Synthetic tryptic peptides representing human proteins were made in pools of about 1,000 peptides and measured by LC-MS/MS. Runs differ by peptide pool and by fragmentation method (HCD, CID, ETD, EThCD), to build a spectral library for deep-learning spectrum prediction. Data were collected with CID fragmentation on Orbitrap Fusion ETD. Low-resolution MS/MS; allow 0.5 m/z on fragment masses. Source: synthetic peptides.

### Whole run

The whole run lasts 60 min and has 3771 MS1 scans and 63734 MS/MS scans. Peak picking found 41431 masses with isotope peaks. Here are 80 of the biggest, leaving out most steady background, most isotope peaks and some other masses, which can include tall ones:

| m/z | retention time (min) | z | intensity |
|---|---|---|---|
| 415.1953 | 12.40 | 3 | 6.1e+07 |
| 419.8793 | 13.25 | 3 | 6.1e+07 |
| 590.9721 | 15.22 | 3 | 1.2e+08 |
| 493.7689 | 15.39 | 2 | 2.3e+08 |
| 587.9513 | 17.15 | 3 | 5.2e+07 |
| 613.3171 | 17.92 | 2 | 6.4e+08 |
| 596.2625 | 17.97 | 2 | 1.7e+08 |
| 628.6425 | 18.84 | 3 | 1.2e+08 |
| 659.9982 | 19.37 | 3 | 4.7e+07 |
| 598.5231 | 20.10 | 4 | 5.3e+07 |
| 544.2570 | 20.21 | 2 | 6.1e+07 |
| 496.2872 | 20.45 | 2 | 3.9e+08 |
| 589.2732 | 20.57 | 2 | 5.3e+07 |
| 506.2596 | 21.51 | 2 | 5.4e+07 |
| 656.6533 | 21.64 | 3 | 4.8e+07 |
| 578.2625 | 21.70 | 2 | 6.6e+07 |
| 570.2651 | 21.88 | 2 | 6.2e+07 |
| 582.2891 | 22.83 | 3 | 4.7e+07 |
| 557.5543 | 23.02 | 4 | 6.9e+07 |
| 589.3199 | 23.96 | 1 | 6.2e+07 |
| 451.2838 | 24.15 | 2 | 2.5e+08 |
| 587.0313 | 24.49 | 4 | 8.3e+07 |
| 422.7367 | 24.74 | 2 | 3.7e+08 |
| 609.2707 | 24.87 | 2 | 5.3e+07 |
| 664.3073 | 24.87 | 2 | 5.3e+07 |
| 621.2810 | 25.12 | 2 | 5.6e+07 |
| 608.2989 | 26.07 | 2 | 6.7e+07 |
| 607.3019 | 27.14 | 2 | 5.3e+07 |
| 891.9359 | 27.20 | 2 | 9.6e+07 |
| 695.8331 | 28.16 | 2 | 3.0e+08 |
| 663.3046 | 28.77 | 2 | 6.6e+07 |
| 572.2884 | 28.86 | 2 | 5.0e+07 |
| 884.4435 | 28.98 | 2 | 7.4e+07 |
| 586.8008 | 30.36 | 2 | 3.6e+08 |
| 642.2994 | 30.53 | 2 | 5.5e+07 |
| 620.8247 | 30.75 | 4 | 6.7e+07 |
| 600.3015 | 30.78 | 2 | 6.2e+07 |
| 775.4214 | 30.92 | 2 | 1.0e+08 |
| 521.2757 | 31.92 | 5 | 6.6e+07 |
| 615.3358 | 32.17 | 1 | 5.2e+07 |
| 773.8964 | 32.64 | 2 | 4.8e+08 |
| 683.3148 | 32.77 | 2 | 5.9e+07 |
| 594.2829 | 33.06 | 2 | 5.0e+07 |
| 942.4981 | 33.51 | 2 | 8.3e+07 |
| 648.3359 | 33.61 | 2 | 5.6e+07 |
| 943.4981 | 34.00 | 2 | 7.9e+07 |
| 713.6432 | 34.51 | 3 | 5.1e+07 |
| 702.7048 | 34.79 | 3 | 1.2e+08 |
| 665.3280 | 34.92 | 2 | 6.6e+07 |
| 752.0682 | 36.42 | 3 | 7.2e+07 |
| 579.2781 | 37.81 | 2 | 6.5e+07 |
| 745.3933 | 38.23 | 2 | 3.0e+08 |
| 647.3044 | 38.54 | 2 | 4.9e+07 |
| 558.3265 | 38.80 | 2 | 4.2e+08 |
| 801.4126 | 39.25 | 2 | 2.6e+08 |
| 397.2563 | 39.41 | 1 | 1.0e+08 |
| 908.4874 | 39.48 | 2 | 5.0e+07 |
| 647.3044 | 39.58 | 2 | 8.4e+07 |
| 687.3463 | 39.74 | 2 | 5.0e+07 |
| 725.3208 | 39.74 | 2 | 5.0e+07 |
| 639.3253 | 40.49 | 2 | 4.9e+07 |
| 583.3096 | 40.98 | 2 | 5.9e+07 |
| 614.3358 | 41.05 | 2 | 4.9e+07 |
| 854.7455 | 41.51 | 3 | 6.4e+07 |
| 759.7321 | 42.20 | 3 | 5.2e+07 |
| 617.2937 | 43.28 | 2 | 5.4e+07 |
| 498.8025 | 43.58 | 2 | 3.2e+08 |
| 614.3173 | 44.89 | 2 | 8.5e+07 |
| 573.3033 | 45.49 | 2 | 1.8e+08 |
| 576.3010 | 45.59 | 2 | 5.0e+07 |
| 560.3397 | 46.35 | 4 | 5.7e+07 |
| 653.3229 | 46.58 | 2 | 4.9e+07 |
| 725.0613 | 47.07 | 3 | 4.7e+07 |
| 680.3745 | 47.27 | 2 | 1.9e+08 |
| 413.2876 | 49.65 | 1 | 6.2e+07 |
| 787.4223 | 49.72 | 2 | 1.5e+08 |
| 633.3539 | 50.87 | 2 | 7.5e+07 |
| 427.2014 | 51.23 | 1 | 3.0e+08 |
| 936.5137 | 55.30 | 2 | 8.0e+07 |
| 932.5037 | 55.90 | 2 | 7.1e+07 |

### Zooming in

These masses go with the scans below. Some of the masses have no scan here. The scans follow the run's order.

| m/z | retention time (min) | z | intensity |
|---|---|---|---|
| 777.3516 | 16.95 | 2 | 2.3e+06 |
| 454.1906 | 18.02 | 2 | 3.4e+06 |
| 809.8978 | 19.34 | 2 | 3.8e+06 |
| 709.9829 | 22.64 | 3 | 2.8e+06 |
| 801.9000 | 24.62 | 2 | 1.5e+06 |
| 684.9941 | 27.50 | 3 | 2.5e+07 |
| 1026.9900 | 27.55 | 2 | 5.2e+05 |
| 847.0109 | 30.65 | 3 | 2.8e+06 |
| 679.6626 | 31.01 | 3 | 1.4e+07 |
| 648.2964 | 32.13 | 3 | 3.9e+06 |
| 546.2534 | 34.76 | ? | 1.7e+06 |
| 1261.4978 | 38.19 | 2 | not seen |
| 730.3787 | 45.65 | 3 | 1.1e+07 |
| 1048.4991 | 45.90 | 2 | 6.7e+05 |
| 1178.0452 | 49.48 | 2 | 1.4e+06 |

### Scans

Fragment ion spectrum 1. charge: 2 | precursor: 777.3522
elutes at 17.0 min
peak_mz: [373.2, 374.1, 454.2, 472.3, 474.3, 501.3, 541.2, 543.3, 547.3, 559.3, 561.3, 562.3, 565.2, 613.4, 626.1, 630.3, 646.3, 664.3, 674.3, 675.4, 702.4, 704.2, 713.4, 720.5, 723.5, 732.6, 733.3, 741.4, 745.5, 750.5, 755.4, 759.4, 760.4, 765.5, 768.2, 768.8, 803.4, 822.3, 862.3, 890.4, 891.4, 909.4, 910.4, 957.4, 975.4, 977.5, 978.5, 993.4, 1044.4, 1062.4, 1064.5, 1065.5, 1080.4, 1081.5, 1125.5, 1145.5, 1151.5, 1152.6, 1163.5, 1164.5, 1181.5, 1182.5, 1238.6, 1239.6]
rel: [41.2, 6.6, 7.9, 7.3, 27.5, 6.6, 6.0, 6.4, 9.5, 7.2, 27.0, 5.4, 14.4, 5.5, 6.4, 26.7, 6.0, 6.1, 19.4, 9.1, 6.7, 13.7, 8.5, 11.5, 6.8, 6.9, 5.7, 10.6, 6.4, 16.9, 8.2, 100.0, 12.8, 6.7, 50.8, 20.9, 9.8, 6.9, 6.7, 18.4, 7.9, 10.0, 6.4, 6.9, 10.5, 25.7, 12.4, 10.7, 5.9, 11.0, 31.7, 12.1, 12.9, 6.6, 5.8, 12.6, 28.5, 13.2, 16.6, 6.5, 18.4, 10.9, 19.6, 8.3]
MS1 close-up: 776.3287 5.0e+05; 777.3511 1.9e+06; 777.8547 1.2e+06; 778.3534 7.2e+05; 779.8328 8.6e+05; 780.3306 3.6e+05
Sequences that fit:
1) GGGGSSSSSSELSTPEK, very strong, 99%
Marked peaks: {"373.2": "y3", "374.1": "y3 isotope", "472.3": "b7-H2O", "474.3": "y4", "543.3": "y5-H2O", "559.3": "b8-H2O", "561.3": "y5", "562.3": "y5 isotope", "646.3": "b9-H2O", "664.3": "b9", "674.3": "y6", "675.4": "y6 isotope", "720.5": "y15 2+", "768.2": "p-H2O 2+", "803.4": "y7", "862.3": "b11-H2O", "890.4": "y8", "891.4": "y8 isotope", "975.4": "b12-H2O", "977.5": "y9", "978.5": "y9 isotope", "993.4": "b12", "1062.4": "b13-H2O", "1064.5": "y10", "1065.5": "y10 isotope", "1080.4": "b13", "1081.5": "b13 isotope", "1151.5": "y11", "1152.6": "y11 isotope", "1163.5": "b14-H2O", "1164.5": "b14-H2O isotope", "1181.5": "b14", "1182.5": "b14 isotope", "1238.6": "y12", "1239.6": "y12 isotope"}

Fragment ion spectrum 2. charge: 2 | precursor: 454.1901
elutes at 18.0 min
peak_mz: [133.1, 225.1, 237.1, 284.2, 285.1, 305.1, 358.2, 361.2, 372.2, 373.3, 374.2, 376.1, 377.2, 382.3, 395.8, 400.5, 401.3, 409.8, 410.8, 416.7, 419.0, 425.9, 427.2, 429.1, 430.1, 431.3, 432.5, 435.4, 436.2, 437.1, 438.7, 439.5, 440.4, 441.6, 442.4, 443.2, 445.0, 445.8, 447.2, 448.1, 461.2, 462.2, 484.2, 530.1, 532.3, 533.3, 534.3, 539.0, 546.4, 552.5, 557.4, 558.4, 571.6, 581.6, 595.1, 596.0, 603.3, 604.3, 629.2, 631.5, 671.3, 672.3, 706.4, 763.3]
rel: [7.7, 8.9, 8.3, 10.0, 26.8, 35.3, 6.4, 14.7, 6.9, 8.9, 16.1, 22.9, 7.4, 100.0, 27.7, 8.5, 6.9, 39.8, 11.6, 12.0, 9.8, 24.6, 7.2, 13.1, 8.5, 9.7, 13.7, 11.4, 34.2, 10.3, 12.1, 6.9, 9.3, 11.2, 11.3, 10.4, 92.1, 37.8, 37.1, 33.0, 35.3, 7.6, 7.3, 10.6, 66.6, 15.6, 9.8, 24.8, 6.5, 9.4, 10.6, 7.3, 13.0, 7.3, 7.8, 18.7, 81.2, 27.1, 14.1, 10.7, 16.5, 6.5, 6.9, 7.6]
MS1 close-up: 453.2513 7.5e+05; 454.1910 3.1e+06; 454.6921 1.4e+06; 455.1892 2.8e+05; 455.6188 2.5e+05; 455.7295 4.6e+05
Sequences that fit:
1) SGC[Carbamidomethyl]AASHFA, very strong, 99%
Marked peaks: {"237.1": "y2", "305.1": "b3", "358.2": "b4-H2O", "374.2": "y3", "376.1": "b4", "377.2": "b4 isotope", "382.3": "y7 2+", "409.8": "b8 2+", "429.1": "b5-H2O", "445.0": "p-H2O 2+", "447.2": "b5", "461.2": "y4", "462.2": "y4 isotope", "532.3": "y5", "533.3": "y5 isotope", "603.3": "y6", "604.3": "y6 isotope", "671.3": "b7", "672.3": "b7 isotope", "763.3": "y7"}

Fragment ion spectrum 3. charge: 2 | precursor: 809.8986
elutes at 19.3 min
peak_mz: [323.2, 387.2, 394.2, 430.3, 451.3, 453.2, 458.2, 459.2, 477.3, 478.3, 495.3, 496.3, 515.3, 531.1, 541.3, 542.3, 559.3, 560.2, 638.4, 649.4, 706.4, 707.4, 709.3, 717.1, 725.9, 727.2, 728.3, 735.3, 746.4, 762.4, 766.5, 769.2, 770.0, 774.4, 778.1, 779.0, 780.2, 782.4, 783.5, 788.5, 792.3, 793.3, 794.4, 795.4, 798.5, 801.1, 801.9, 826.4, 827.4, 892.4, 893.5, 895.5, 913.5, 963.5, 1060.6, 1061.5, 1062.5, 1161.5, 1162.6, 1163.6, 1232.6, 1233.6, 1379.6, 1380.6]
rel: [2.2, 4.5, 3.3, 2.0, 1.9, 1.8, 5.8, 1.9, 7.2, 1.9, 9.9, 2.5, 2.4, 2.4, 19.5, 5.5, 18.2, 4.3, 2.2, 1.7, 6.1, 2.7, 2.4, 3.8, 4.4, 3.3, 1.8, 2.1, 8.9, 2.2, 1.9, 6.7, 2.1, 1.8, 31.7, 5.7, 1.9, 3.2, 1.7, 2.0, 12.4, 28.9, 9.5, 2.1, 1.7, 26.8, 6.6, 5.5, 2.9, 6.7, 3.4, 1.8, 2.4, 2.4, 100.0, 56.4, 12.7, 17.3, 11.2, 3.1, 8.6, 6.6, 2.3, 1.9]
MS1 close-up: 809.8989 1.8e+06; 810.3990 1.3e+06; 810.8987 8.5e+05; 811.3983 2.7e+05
Sequences that fit:
1) PAAM[Oxidation]ATPAVSGSNSVSR, very strong, 99%
Marked peaks: {"387.2": "b4", "458.2": "b5", "459.2": "b5 isotope", "541.3": "b6-H2O", "542.3": "b6-H2O isotope", "559.3": "b6", "560.2": "b6 isotope", "638.4": "b7-H2O", "706.4": "y7", "707.4": "y7 isotope", "709.3": "b8-H2O", "725.9": "y15 2+", "727.2": "b8", "728.3": "b8 isotope", "793.3": "y8", "794.4": "y8 isotope", "801.1": "p-H2O 2+", "826.4": "b9", "827.4": "b9 isotope", "892.4": "y9", "893.5": "y9 isotope", "895.5": "b10-H2O", "913.5": "b10", "963.5": "y10", "1060.6": "y11", "1061.5": "y11 isotope", "1161.5": "y12", "1162.6": "y12 isotope", "1232.6": "y13", "1233.6": "y13 isotope", "1379.6": "y14", "1380.6": "y14 isotope"}

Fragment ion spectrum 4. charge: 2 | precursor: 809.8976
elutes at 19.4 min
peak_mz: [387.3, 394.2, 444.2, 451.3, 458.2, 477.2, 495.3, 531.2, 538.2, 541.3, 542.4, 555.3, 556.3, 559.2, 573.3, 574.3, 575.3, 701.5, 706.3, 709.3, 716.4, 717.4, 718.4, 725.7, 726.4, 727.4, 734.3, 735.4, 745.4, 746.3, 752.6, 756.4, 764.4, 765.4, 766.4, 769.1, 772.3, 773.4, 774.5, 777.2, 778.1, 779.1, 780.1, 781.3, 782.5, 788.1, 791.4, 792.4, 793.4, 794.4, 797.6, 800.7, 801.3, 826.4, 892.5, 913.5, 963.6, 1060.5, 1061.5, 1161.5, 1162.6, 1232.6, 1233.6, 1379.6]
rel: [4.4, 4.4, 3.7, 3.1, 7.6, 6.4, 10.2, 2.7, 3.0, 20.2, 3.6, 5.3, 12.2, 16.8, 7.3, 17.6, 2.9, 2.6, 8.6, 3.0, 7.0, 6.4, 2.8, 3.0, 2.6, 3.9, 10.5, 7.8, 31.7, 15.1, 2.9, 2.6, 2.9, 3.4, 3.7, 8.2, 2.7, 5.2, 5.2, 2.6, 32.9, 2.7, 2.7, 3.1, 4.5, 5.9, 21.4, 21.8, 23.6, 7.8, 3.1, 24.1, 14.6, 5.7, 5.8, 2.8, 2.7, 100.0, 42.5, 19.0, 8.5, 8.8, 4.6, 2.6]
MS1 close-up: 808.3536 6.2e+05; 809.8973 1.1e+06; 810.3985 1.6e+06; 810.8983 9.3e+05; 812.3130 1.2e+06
Same precursor as scan 3 and at about the same time. Shared peaks include scan 3's y7, y8, y9, y10, y11, y12, y13 and y14.
Sequences that fit:
1) PAAM[Oxidation]ATPAVSGSNSVSR, very strong, 99%
Marked peaks: {"387.3": "b4", "458.2": "b5", "531.2": "a6", "541.3": "b6-H2O", "542.4": "b6-H2O isotope", "559.2": "b6", "706.3": "y7", "709.3": "b8-H2O", "727.4": "b8", "793.4": "y8", "794.4": "y8 isotope", "800.7": "p-H2O 2+", "826.4": "b9", "892.5": "y9", "913.5": "b10", "963.6": "y10", "1060.5": "y11", "1061.5": "y11 isotope", "1161.5": "y12", "1162.6": "y12 isotope", "1232.6": "y13", "1233.6": "y13 isotope", "1379.6": "y14"}

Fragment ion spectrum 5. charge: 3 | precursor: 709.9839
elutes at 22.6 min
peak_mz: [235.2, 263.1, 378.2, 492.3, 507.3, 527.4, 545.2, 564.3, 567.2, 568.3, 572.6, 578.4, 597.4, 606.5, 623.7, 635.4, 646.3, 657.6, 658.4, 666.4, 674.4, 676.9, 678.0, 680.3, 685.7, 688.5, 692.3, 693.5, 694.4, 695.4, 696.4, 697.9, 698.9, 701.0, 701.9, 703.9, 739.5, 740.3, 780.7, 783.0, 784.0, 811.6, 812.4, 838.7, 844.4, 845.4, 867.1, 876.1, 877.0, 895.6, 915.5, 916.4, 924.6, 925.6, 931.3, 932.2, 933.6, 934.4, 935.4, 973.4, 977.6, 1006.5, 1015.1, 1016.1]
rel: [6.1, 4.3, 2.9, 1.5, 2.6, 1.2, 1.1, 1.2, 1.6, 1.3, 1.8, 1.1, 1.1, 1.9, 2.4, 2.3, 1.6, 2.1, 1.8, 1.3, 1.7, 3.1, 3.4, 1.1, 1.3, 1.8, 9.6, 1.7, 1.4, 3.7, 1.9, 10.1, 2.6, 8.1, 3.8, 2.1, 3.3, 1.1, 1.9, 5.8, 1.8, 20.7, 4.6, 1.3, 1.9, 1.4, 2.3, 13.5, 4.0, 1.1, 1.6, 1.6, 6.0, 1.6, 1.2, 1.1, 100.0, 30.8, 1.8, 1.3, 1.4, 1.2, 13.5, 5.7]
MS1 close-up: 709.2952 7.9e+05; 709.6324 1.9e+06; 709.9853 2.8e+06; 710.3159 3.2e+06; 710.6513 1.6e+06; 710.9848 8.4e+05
Sequences that fit:
1) VYDEGSYTC[Carbamidomethyl]SVQTQHEPK, very strong, 99%
Marked peaks: {"235.2": "a2", "263.1": "b2", "378.2": "b3", "507.3": "b4", "695.4": "b12 2+", "783.0": "y13 2+", "811.6": "y14 2+", "867.1": "y15-H2O 2+", "876.1": "y15 2+", "924.6": "y16-H2O 2+", "933.6": "y16 2+", "1015.1": "y17 2+"}

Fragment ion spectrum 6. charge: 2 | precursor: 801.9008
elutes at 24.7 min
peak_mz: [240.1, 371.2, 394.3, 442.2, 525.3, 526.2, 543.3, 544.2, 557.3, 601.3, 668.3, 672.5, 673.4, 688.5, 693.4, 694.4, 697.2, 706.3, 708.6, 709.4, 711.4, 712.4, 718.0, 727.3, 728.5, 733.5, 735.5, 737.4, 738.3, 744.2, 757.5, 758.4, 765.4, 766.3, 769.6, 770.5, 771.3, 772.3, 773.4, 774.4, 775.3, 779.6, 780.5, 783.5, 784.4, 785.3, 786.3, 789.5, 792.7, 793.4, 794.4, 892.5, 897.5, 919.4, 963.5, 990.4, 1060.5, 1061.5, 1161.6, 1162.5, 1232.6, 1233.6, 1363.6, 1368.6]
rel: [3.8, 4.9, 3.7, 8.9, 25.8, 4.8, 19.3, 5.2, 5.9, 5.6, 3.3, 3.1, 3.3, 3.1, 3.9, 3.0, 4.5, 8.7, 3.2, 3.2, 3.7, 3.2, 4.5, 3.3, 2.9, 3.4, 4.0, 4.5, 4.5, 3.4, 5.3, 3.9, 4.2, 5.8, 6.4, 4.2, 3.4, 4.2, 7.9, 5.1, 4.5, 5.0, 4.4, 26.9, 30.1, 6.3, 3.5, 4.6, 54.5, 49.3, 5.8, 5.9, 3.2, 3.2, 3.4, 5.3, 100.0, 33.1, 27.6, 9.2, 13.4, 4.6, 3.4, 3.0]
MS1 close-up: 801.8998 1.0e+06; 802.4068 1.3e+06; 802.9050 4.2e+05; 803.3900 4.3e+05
Against scan 4, the neutral mass is about 15.99 Da lighter. Recurring here: that scan's y7, y8, y9, y10, y11, y12 and y13. Shifted by that mass: scan 4's b4 to 371.2, b5 to 442.2, b6 to 543.3, b8 to 711.4, b10 to 897.5.
Sequences that fit:
1) PAAMATPAVSGSNSVSR, very strong, 99%
Marked peaks: {"240.1": "b3", "371.2": "b4", "442.2": "b5", "525.3": "b6-H2O", "543.3": "b6", "693.4": "b8-H2O", "706.3": "y7", "711.4": "b8", "718.0": "y15 2+", "792.7": "p-H2O 2+", "793.4": "y8", "794.4": "y8 isotope", "892.5": "y9", "897.5": "b10", "963.5": "y10", "1060.5": "y11", "1061.5": "y11 isotope", "1161.6": "y12", "1162.5": "y12 isotope", "1232.6": "y13", "1233.6": "y13 isotope", "1363.6": "y14"}

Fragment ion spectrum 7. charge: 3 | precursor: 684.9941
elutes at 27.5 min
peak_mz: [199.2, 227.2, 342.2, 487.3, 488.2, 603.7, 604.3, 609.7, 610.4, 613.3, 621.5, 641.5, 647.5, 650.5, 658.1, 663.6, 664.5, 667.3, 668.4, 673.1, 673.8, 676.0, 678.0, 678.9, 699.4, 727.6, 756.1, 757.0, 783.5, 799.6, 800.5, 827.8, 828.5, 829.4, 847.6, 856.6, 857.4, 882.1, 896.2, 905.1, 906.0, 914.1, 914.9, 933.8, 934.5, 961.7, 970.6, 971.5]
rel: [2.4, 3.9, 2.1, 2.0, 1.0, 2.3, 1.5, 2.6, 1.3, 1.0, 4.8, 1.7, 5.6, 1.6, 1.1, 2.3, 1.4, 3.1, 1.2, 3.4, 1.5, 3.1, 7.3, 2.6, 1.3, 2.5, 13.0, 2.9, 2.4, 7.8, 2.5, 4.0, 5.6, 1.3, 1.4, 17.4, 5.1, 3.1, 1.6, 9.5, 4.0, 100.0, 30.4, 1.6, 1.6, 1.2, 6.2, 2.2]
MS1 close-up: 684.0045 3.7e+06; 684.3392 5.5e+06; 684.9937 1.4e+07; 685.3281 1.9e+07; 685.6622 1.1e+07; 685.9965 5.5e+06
Sequences that fit:
1) ILDGGSGVIM[Oxidation]EHPGEESPGR, very strong, 99%
Marked peaks: {"199.2": "a2", "227.2": "b2", "342.2": "b3", "621.5": "y11 2+", "678.0": "y12 2+", "727.6": "y13 2+", "756.1": "y14 2+", "799.6": "y15 2+", "827.8": "y16 2+", "856.6": "y17 2+", "905.1": "y18-H2O 2+", "914.1": "y18 2+", "970.6": "y19 2+"}

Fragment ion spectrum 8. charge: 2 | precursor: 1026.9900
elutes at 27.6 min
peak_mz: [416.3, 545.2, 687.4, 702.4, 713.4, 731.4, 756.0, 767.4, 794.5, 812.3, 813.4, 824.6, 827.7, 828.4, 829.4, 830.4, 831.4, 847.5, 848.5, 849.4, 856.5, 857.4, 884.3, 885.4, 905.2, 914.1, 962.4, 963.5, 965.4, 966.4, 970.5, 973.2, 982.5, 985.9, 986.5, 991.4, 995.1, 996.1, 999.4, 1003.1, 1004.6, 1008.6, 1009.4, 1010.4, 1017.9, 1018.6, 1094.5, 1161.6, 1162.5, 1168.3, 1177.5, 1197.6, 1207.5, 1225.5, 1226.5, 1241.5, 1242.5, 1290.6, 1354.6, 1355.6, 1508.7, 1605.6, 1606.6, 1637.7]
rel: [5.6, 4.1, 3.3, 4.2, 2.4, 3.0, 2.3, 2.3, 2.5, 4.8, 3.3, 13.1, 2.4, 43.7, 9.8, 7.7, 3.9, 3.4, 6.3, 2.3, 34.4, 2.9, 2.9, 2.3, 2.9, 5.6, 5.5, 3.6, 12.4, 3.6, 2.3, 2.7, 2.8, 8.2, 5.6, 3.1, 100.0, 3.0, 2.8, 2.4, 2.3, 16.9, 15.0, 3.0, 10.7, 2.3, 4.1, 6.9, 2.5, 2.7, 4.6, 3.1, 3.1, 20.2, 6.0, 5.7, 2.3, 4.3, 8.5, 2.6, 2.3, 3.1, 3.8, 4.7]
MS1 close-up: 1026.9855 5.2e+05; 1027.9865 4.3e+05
The same neutral mass as scan 7, at another charge and at about the same time. The peaks in common include that scan's y14 2+, y17 2+ and y19 2+.
Sequences that fit:
1) ILDGGSGVIM[Oxidation]EHPGEESPGR, very strong, 99%
Marked peaks: {"416.3": "y4", "545.2": "y5", "713.4": "y7-H2O", "731.4": "y7", "756.0": "y14 2+", "794.5": "b9-H2O", "812.3": "b9", "828.4": "y8", "829.4": "y8 isotope", "856.5": "y17 2+", "965.4": "y9", "966.4": "y9 isotope", "970.5": "y19 2+", "1017.9": "p-H2O 2+", "1094.5": "y10", "1197.6": "a12", "1207.5": "b12-H2O", "1225.5": "b12", "1226.5": "b12 isotope", "1241.5": "y11", "1242.5": "y11 isotope", "1354.6": "y12", "1355.6": "y12 isotope", "1508.7": "b15"}

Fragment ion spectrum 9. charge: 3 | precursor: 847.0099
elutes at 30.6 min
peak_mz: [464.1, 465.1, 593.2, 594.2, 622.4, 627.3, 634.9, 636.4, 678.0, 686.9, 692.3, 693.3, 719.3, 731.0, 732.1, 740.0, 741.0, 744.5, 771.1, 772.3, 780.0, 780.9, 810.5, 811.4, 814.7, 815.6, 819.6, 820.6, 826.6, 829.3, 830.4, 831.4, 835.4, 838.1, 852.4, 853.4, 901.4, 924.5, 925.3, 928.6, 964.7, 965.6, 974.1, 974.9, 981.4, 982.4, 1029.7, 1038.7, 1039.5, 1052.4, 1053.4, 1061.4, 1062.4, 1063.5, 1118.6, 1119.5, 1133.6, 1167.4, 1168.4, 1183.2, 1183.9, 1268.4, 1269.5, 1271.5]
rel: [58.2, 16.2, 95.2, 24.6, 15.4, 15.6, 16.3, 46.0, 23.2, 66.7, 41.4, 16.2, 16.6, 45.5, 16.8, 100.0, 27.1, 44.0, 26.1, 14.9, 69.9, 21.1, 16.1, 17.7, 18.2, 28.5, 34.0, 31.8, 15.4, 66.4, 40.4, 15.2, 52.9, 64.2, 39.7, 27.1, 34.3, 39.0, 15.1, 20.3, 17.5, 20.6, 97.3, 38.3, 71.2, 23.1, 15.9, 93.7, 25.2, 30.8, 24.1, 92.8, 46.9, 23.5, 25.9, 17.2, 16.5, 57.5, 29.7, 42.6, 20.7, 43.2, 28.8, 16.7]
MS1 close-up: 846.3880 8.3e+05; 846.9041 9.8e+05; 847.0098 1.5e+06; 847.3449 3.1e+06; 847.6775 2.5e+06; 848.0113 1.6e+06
Sequences that fit:
1) C[Carbamidomethyl]LSTHAC[Carbamidomethyl]AC[Carbamidomethyl]PLTDAEC[Carbamidomethyl]VEC[Carbamidomethyl]ER, very strong, 99%
Marked peaks: {"464.1": "y3", "465.1": "y3 isotope", "593.2": "y4", "594.2": "y4 isotope", "627.3": "b11-H2O 2+", "634.9": "y10 2+", "636.4": "b11 2+", "678.0": "b12-H2O 2+", "686.9": "b12 2+", "692.3": "y5", "693.3": "y5 isotope", "740.0": "y12 2+", "744.5": "b13 2+", "771.1": "b14-H2O 2+", "780.0": "b14 2+", "852.4": "y6", "853.4": "y6 isotope", "901.4": "b8", "924.5": "b16 2+", "974.1": "b17 2+", "981.4": "y7", "982.4": "y7 isotope", "1029.7": "b18-H2O 2+", "1038.7": "b18 2+", "1052.4": "y8", "1053.4": "y8 isotope", "1061.4": "b9", "1062.4": "b9 isotope", "1118.6": "b19 2+", "1133.6": "y19 2+", "1167.4": "y9", "1168.4": "y9 isotope", "1183.2": "b20 2+", "1268.4": "y10", "1269.5": "y10 isotope", "1271.5": "b11"}

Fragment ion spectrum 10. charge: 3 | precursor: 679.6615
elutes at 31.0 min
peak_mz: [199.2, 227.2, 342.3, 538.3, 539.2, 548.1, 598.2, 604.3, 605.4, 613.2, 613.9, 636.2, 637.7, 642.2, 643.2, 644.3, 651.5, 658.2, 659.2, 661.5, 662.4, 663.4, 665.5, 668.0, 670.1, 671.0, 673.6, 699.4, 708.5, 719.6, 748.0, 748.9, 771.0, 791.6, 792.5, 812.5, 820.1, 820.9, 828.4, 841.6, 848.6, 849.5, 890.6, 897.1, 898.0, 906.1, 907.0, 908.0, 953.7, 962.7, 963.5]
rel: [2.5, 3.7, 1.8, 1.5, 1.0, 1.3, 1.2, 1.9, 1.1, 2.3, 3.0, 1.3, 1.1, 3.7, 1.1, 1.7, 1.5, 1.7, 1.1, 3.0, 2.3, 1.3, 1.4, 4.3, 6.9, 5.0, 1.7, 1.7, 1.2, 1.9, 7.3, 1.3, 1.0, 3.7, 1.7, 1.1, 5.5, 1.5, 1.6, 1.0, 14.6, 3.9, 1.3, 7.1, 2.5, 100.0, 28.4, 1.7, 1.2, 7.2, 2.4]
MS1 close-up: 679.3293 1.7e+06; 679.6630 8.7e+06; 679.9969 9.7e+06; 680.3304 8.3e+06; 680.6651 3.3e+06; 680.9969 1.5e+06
Compared with scan 7, this peptide measures about 16.00 Da lighter. The peaks in common include scan 7's b2. Moved by the same mass, divided by the ion's charge: that scan's y11 2+ to 613.2, y12 2+ to 670.1, y14 2+ to 748.0, y15 2+ to 791.6, y16 2+ to 820.1.
Sequences that fit:
1) ILDGGSGVIMEHPGEESPGR, very strong, 99%
Marked peaks: {"199.2": "a2", "227.2": "b2", "613.2": "y11 2+", "642.2": "y19 3+", "670.1": "y12 2+", "748.0": "y14 2+", "791.6": "y15 2+", "820.1": "y16 2+", "848.6": "y17 2+", "897.1": "y18-H2O 2+", "906.1": "y18 2+", "962.7": "y19 2+"}

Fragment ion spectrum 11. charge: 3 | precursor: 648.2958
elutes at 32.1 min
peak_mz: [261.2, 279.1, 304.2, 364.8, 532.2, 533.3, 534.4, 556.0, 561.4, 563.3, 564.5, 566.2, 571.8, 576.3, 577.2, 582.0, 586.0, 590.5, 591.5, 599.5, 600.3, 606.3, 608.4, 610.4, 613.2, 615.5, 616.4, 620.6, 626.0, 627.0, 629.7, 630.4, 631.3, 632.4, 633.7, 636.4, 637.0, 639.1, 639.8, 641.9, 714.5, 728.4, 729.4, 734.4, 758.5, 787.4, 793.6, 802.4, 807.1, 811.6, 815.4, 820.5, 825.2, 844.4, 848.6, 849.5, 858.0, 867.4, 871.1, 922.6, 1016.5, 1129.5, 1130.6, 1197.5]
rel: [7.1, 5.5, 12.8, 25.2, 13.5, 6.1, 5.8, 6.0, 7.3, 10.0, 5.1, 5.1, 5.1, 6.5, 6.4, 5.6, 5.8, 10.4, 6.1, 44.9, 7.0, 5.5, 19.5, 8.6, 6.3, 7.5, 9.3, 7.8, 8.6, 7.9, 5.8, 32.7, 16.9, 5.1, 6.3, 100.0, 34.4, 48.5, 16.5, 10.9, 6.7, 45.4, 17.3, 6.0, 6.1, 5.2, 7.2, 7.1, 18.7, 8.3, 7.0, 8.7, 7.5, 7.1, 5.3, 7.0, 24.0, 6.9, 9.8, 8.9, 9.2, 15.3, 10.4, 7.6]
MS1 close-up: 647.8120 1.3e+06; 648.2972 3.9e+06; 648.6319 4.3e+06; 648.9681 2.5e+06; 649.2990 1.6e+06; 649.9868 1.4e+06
Sequences that fit:
1) EGGEEHVFENSPVLDER, strong, 90%
Marked peaks: {"304.2": "y2", "364.8": "y6 2+", "532.2": "y4", "533.3": "y4 isotope", "599.5": "b11-H2O 2+ or y16-H2O 3+", "608.4": "b11 2+", "631.3": "y5", "632.4": "y5 isotope", "639.1": "b6", "728.4": "y6", "729.4": "y6 isotope", "811.6": "b15-H2O 2+", "815.4": "y7", "820.5": "b15 2+", "867.4": "b8-H2O", "1197.5": "b11-H2O"}

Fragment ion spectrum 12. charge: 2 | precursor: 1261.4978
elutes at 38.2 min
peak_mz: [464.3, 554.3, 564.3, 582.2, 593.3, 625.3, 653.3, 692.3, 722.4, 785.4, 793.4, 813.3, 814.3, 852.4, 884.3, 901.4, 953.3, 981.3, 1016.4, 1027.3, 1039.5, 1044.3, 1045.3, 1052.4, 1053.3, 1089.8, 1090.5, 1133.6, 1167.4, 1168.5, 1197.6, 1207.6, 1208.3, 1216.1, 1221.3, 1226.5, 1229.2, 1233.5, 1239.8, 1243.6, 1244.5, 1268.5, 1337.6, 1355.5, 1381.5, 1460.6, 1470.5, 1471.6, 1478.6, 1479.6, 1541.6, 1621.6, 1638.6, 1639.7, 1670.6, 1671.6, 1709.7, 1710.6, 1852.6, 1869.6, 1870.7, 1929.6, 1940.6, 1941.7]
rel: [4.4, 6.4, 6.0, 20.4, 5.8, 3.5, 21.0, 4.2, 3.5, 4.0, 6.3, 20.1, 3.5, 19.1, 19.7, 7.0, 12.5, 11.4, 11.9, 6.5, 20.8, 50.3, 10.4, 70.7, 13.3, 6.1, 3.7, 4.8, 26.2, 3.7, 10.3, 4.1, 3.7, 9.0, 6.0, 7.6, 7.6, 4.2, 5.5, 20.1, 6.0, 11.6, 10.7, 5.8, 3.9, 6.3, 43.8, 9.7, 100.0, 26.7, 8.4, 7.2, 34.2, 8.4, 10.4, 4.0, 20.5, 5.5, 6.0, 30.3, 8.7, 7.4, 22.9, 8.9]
Compared with scan 9, this peptide measures about 17.03 Da lighter. The peaks in common include that scan's y4, y5, y6, y7, y8, y9, y10 and y19 2+. Moved by the same mass: that scan's b8 to 884.3, b9 to 1044.3.
Sequences that fit:
1) C[Pyro-carbamidomethyl]LSTHAC[Carbamidomethyl]AC[Carbamidomethyl]PLTDAEC[Carbamidomethyl]VEC[Carbamidomethyl]ER, moderate, 75%
2) another sequence or form, very weak, 25%
Marked peaks: {"464.3": "y3", "554.3": "a5", "564.3": "b5-H2O", "582.2": "b5", "593.3": "y4", "625.3": "a6", "653.3": "b6", "692.3": "y5", "785.4": "a7", "813.3": "b7", "814.3": "b7 isotope", "852.4": "y6", "884.3": "b8", "981.3": "y7", "1016.4": "a9", "1027.3": "b9-NH3", "1039.5": "y17 2+", "1044.3": "b9", "1045.3": "b9 isotope", "1052.4": "y8", "1053.3": "y8 isotope", "1133.6": "y19 2+", "1167.4": "y9", "1168.5": "y9 isotope", "1226.5": "a11", "1268.5": "y10", "1337.6": "b12-H2O", "1355.5": "b12", "1381.5": "y11", "1460.6": "y12-H2O", "1470.5": "b13", "1471.6": "b13 isotope", "1478.6": "y12", "1479.6": "y12 isotope", "1541.6": "b14", "1621.6": "y13-NH3", "1638.6": "y13", "1639.7": "y13 isotope", "1670.6": "b15", "1671.6": "b15 isotope", "1709.7": "y14", "1710.6": "y14 isotope", "1869.6": "y15", "1870.7": "y15 isotope", "1929.6": "b17", "1940.6": "y16", "1941.7": "y16 isotope"}

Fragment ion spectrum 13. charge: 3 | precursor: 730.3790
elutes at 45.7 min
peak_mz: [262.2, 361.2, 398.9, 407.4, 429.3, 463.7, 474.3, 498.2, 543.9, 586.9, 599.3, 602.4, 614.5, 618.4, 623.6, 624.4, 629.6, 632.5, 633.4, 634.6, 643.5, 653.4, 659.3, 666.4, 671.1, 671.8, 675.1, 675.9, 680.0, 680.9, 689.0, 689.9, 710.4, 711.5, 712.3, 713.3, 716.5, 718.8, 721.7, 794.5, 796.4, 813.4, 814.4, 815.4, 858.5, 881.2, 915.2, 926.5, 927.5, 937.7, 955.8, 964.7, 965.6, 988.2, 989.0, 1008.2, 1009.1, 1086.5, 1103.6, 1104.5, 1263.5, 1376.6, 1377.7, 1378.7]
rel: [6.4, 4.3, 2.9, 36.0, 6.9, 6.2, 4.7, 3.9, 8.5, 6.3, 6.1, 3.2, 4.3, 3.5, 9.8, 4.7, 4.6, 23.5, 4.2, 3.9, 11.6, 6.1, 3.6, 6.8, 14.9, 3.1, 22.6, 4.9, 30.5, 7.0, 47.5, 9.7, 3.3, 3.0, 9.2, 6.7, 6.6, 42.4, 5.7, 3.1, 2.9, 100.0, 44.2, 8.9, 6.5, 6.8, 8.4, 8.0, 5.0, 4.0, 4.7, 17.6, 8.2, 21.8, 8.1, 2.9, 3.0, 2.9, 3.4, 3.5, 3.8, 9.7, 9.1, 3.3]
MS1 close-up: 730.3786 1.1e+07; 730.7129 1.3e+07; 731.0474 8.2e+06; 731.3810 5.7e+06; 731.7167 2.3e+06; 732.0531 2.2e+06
Sequences that fit:
1) LTTIGHFGFEC[Carbamidomethyl]LPNQLVSR, very strong, 99%
Marked peaks: {"262.2": "y2", "361.2": "y3", "407.4": "y7 2+", "429.3": "b4", "474.3": "y4", "543.9": "y9 2+", "599.3": "y10-H2O 2+", "602.4": "y5", "623.6": "b11-H2O 2+", "632.5": "b11 2+", "680.0": "b12-H2O 2+", "689.0": "b12 2+", "710.4": "y12 2+", "716.5": "y6", "794.5": "b14 2+", "796.4": "y7-NH3", "813.4": "y7", "814.4": "y7 isotope", "858.5": "b15 2+", "915.2": "b16 2+", "926.5": "y8", "927.5": "y8 isotope", "964.7": "b17 2+", "988.2": "y17 2+", "1008.2": "b18 2+", "1086.5": "y9", "1103.6": "b10", "1263.5": "b11", "1376.6": "b12", "1377.7": "b12 isotope"}

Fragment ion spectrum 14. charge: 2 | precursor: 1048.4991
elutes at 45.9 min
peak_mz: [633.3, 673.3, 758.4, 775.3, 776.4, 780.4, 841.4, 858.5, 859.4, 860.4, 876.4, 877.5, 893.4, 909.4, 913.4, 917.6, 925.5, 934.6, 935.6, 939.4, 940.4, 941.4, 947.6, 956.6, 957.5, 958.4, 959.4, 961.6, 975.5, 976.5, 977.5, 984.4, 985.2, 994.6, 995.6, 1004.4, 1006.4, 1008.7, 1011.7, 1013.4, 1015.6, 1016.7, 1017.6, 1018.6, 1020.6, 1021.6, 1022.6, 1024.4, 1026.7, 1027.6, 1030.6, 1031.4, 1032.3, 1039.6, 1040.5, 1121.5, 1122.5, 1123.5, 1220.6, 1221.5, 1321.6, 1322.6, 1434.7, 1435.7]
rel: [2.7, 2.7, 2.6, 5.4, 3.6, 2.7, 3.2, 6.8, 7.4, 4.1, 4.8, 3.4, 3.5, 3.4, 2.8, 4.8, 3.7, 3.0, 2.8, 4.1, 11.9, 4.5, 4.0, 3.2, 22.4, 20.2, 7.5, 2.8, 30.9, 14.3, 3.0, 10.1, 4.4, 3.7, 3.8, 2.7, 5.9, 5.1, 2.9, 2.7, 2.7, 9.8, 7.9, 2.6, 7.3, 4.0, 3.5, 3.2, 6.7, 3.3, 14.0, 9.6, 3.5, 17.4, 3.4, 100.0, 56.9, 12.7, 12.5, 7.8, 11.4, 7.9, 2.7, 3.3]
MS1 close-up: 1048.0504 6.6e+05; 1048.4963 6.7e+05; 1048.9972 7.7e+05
Sequences that fit:
1) FDVGENLTVPDEFTVEER, very strong, 99%
Marked peaks: {"633.3": "y5", "758.4": "b7-NH3", "775.3": "b7", "780.4": "y6", "858.5": "b8-H2O", "876.4": "b8", "877.5": "b8 isotope", "909.4": "y7", "957.5": "b9-H2O", "975.5": "b9", "976.5": "b9 isotope", "1006.4": "y8-H2O", "1024.4": "y8", "1039.6": "p-H2O 2+", "1121.5": "y9", "1122.5": "y9 isotope", "1220.6": "y10", "1221.5": "y10 isotope", "1321.6": "y11", "1322.6": "y11 isotope", "1434.7": "y12", "1435.7": "a13"}

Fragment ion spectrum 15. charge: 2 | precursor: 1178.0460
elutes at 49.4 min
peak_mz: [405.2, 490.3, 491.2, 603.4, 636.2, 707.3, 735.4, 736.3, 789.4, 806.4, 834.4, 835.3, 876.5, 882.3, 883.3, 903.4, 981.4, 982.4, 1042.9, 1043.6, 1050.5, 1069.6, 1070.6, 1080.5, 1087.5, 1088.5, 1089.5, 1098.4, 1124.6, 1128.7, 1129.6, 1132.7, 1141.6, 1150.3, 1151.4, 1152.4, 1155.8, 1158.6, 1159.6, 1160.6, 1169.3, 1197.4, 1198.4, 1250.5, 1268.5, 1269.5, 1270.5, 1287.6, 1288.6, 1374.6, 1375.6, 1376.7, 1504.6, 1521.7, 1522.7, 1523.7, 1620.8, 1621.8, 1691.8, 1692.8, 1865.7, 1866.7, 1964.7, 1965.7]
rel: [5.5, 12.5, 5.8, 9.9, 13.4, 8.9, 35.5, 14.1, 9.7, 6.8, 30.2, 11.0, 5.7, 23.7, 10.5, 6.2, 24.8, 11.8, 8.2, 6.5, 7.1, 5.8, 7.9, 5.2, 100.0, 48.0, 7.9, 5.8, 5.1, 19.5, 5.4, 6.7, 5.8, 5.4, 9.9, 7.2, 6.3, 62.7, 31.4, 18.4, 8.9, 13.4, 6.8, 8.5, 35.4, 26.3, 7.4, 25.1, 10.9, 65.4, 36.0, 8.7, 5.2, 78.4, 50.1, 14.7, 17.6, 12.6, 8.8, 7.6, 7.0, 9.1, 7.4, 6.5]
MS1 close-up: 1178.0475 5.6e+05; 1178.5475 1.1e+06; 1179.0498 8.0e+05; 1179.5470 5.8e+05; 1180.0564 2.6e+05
Sequences that fit:
1) VNPFCCAVFSEAPNSWIVEDK, very strong, 99%
Marked peaks: {"490.3": "y4", "603.4": "y5", "636.2": "a6", "707.3": "a7", "735.4": "b7", "736.3": "b7 isotope", "789.4": "y6", "806.4": "a8", "834.4": "b8", "835.3": "b8 isotope", "876.5": "y7", "981.4": "b9", "982.4": "b9 isotope", "1050.5": "b10-H2O", "1069.6": "y9-H2O", "1070.6": "y9-NH3", "1087.5": "y9", "1088.5": "y9 isotope", "1128.7": "y20 2+", "1141.6": "y10-NH3", "1158.6": "y10", "1159.6": "y10 isotope", "1169.3": "p-H2O 2+", "1197.4": "b11", "1198.4": "b11 isotope", "1250.5": "b12-H2O", "1268.5": "b12", "1269.5": "b12 isotope", "1287.6": "y11", "1288.6": "y11 isotope", "1374.6": "y12", "1375.6": "y12 isotope", "1504.6": "y13-NH3", "1521.7": "y13", "1522.7": "y13 isotope", "1620.8": "y14", "1621.8": "y14 isotope", "1691.8": "y15", "1692.8": "y15 isotope", "1865.7": "b17", "1866.7": "b17 isotope", "1964.7": "b18", "1965.7": "b18 isotope"}

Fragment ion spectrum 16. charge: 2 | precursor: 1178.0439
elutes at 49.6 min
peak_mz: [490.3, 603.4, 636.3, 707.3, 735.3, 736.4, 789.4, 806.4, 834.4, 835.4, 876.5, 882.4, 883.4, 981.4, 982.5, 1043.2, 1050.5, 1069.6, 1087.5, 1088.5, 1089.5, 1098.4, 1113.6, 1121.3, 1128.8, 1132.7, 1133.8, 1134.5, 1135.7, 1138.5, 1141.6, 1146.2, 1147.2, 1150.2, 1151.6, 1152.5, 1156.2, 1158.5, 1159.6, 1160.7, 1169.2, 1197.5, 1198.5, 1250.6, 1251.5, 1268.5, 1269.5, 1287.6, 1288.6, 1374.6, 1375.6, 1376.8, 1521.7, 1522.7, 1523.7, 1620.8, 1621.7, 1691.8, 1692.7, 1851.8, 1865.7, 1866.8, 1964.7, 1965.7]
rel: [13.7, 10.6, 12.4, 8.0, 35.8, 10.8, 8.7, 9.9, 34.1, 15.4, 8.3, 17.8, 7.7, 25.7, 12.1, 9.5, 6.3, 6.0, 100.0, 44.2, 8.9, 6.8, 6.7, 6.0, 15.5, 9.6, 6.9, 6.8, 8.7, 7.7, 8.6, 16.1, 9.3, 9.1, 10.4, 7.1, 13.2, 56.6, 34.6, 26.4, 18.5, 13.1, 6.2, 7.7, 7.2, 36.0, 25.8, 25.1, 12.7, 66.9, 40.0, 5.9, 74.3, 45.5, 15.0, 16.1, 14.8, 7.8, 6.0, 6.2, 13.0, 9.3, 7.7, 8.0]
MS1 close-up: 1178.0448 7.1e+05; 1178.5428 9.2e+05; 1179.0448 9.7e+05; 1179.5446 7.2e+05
Same precursor as scan 15 and at about the same time. Recurring here: that scan's y9, y10, y11, y12, y13, y14, y15 and y20 2+.
Sequences that fit:
1) VNPFCCAVFSEAPNSWIVEDK, very strong, 99%
Marked peaks: {"490.3": "y4", "603.4": "y5", "636.3": "a6", "707.3": "a7", "735.3": "b7", "736.4": "b7 isotope", "789.4": "y6", "806.4": "a8", "834.4": "b8", "835.4": "b8 isotope", "876.5": "y7", "981.4": "b9", "982.5": "b9 isotope", "1050.5": "b10-H2O", "1069.6": "y9-H2O", "1087.5": "y9", "1088.5": "y9 isotope", "1128.8": "y20 2+", "1141.6": "y10-NH3", "1158.5": "y10", "1159.6": "y10 isotope", "1169.2": "p-H2O 2+", "1197.5": "b11", "1198.5": "b11 isotope", "1250.6": "b12-H2O", "1268.5": "b12", "1269.5": "b12 isotope", "1287.6": "y11", "1288.6": "y11 isotope", "1374.6": "y12", "1375.6": "y12 isotope", "1521.7": "y13", "1522.7": "y13 isotope", "1620.8": "y14", "1621.7": "y14 isotope", "1691.8": "y15", "1692.7": "y15 isotope", "1865.7": "b17", "1866.8": "b17 isotope"}

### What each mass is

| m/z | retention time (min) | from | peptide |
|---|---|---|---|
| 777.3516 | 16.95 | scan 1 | GGGGSSSSSSELSTPEK |
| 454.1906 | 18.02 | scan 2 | SGC[Carbamidomethyl]AASHFA |
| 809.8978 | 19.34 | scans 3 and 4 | PAAM[Oxidation]ATPAVSGSNSVSR |
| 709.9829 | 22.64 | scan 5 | VYDEGSYTC[Carbamidomethyl]SVQTQHEPK |
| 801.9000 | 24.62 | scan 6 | PAAMATPAVSGSNSVSR |
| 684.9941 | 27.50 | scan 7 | ILDGGSGVIM[Oxidation]EHPGEESPGR |
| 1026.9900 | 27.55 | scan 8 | ILDGGSGVIM[Oxidation]EHPGEESPGR |
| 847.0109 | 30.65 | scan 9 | C[Carbamidomethyl]LSTHAC[Carbamidomethyl]AC[Carbamidomethyl]PLTDAEC[Carbamidomethyl]VEC[Carbamidomethyl]ER |
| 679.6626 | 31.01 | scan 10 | ILDGGSGVIMEHPGEESPGR |
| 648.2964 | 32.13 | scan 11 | EGGEEHVFENSPVLDER |
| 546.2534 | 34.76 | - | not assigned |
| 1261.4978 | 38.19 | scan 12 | C[Pyro-carbamidomethyl]LSTHAC[Carbamidomethyl]AC[Carbamidomethyl]PLTDAEC[Carbamidomethyl]VEC[Carbamidomethyl]ER (uncertain) |
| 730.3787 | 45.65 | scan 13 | LTTIGHFGFEC[Carbamidomethyl]LPNQLVSR |
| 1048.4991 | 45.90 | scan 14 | FDVGENLTVPDEFTVEER |
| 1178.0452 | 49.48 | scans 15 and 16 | VNPFCCAVFSEAPNSWIVEDK |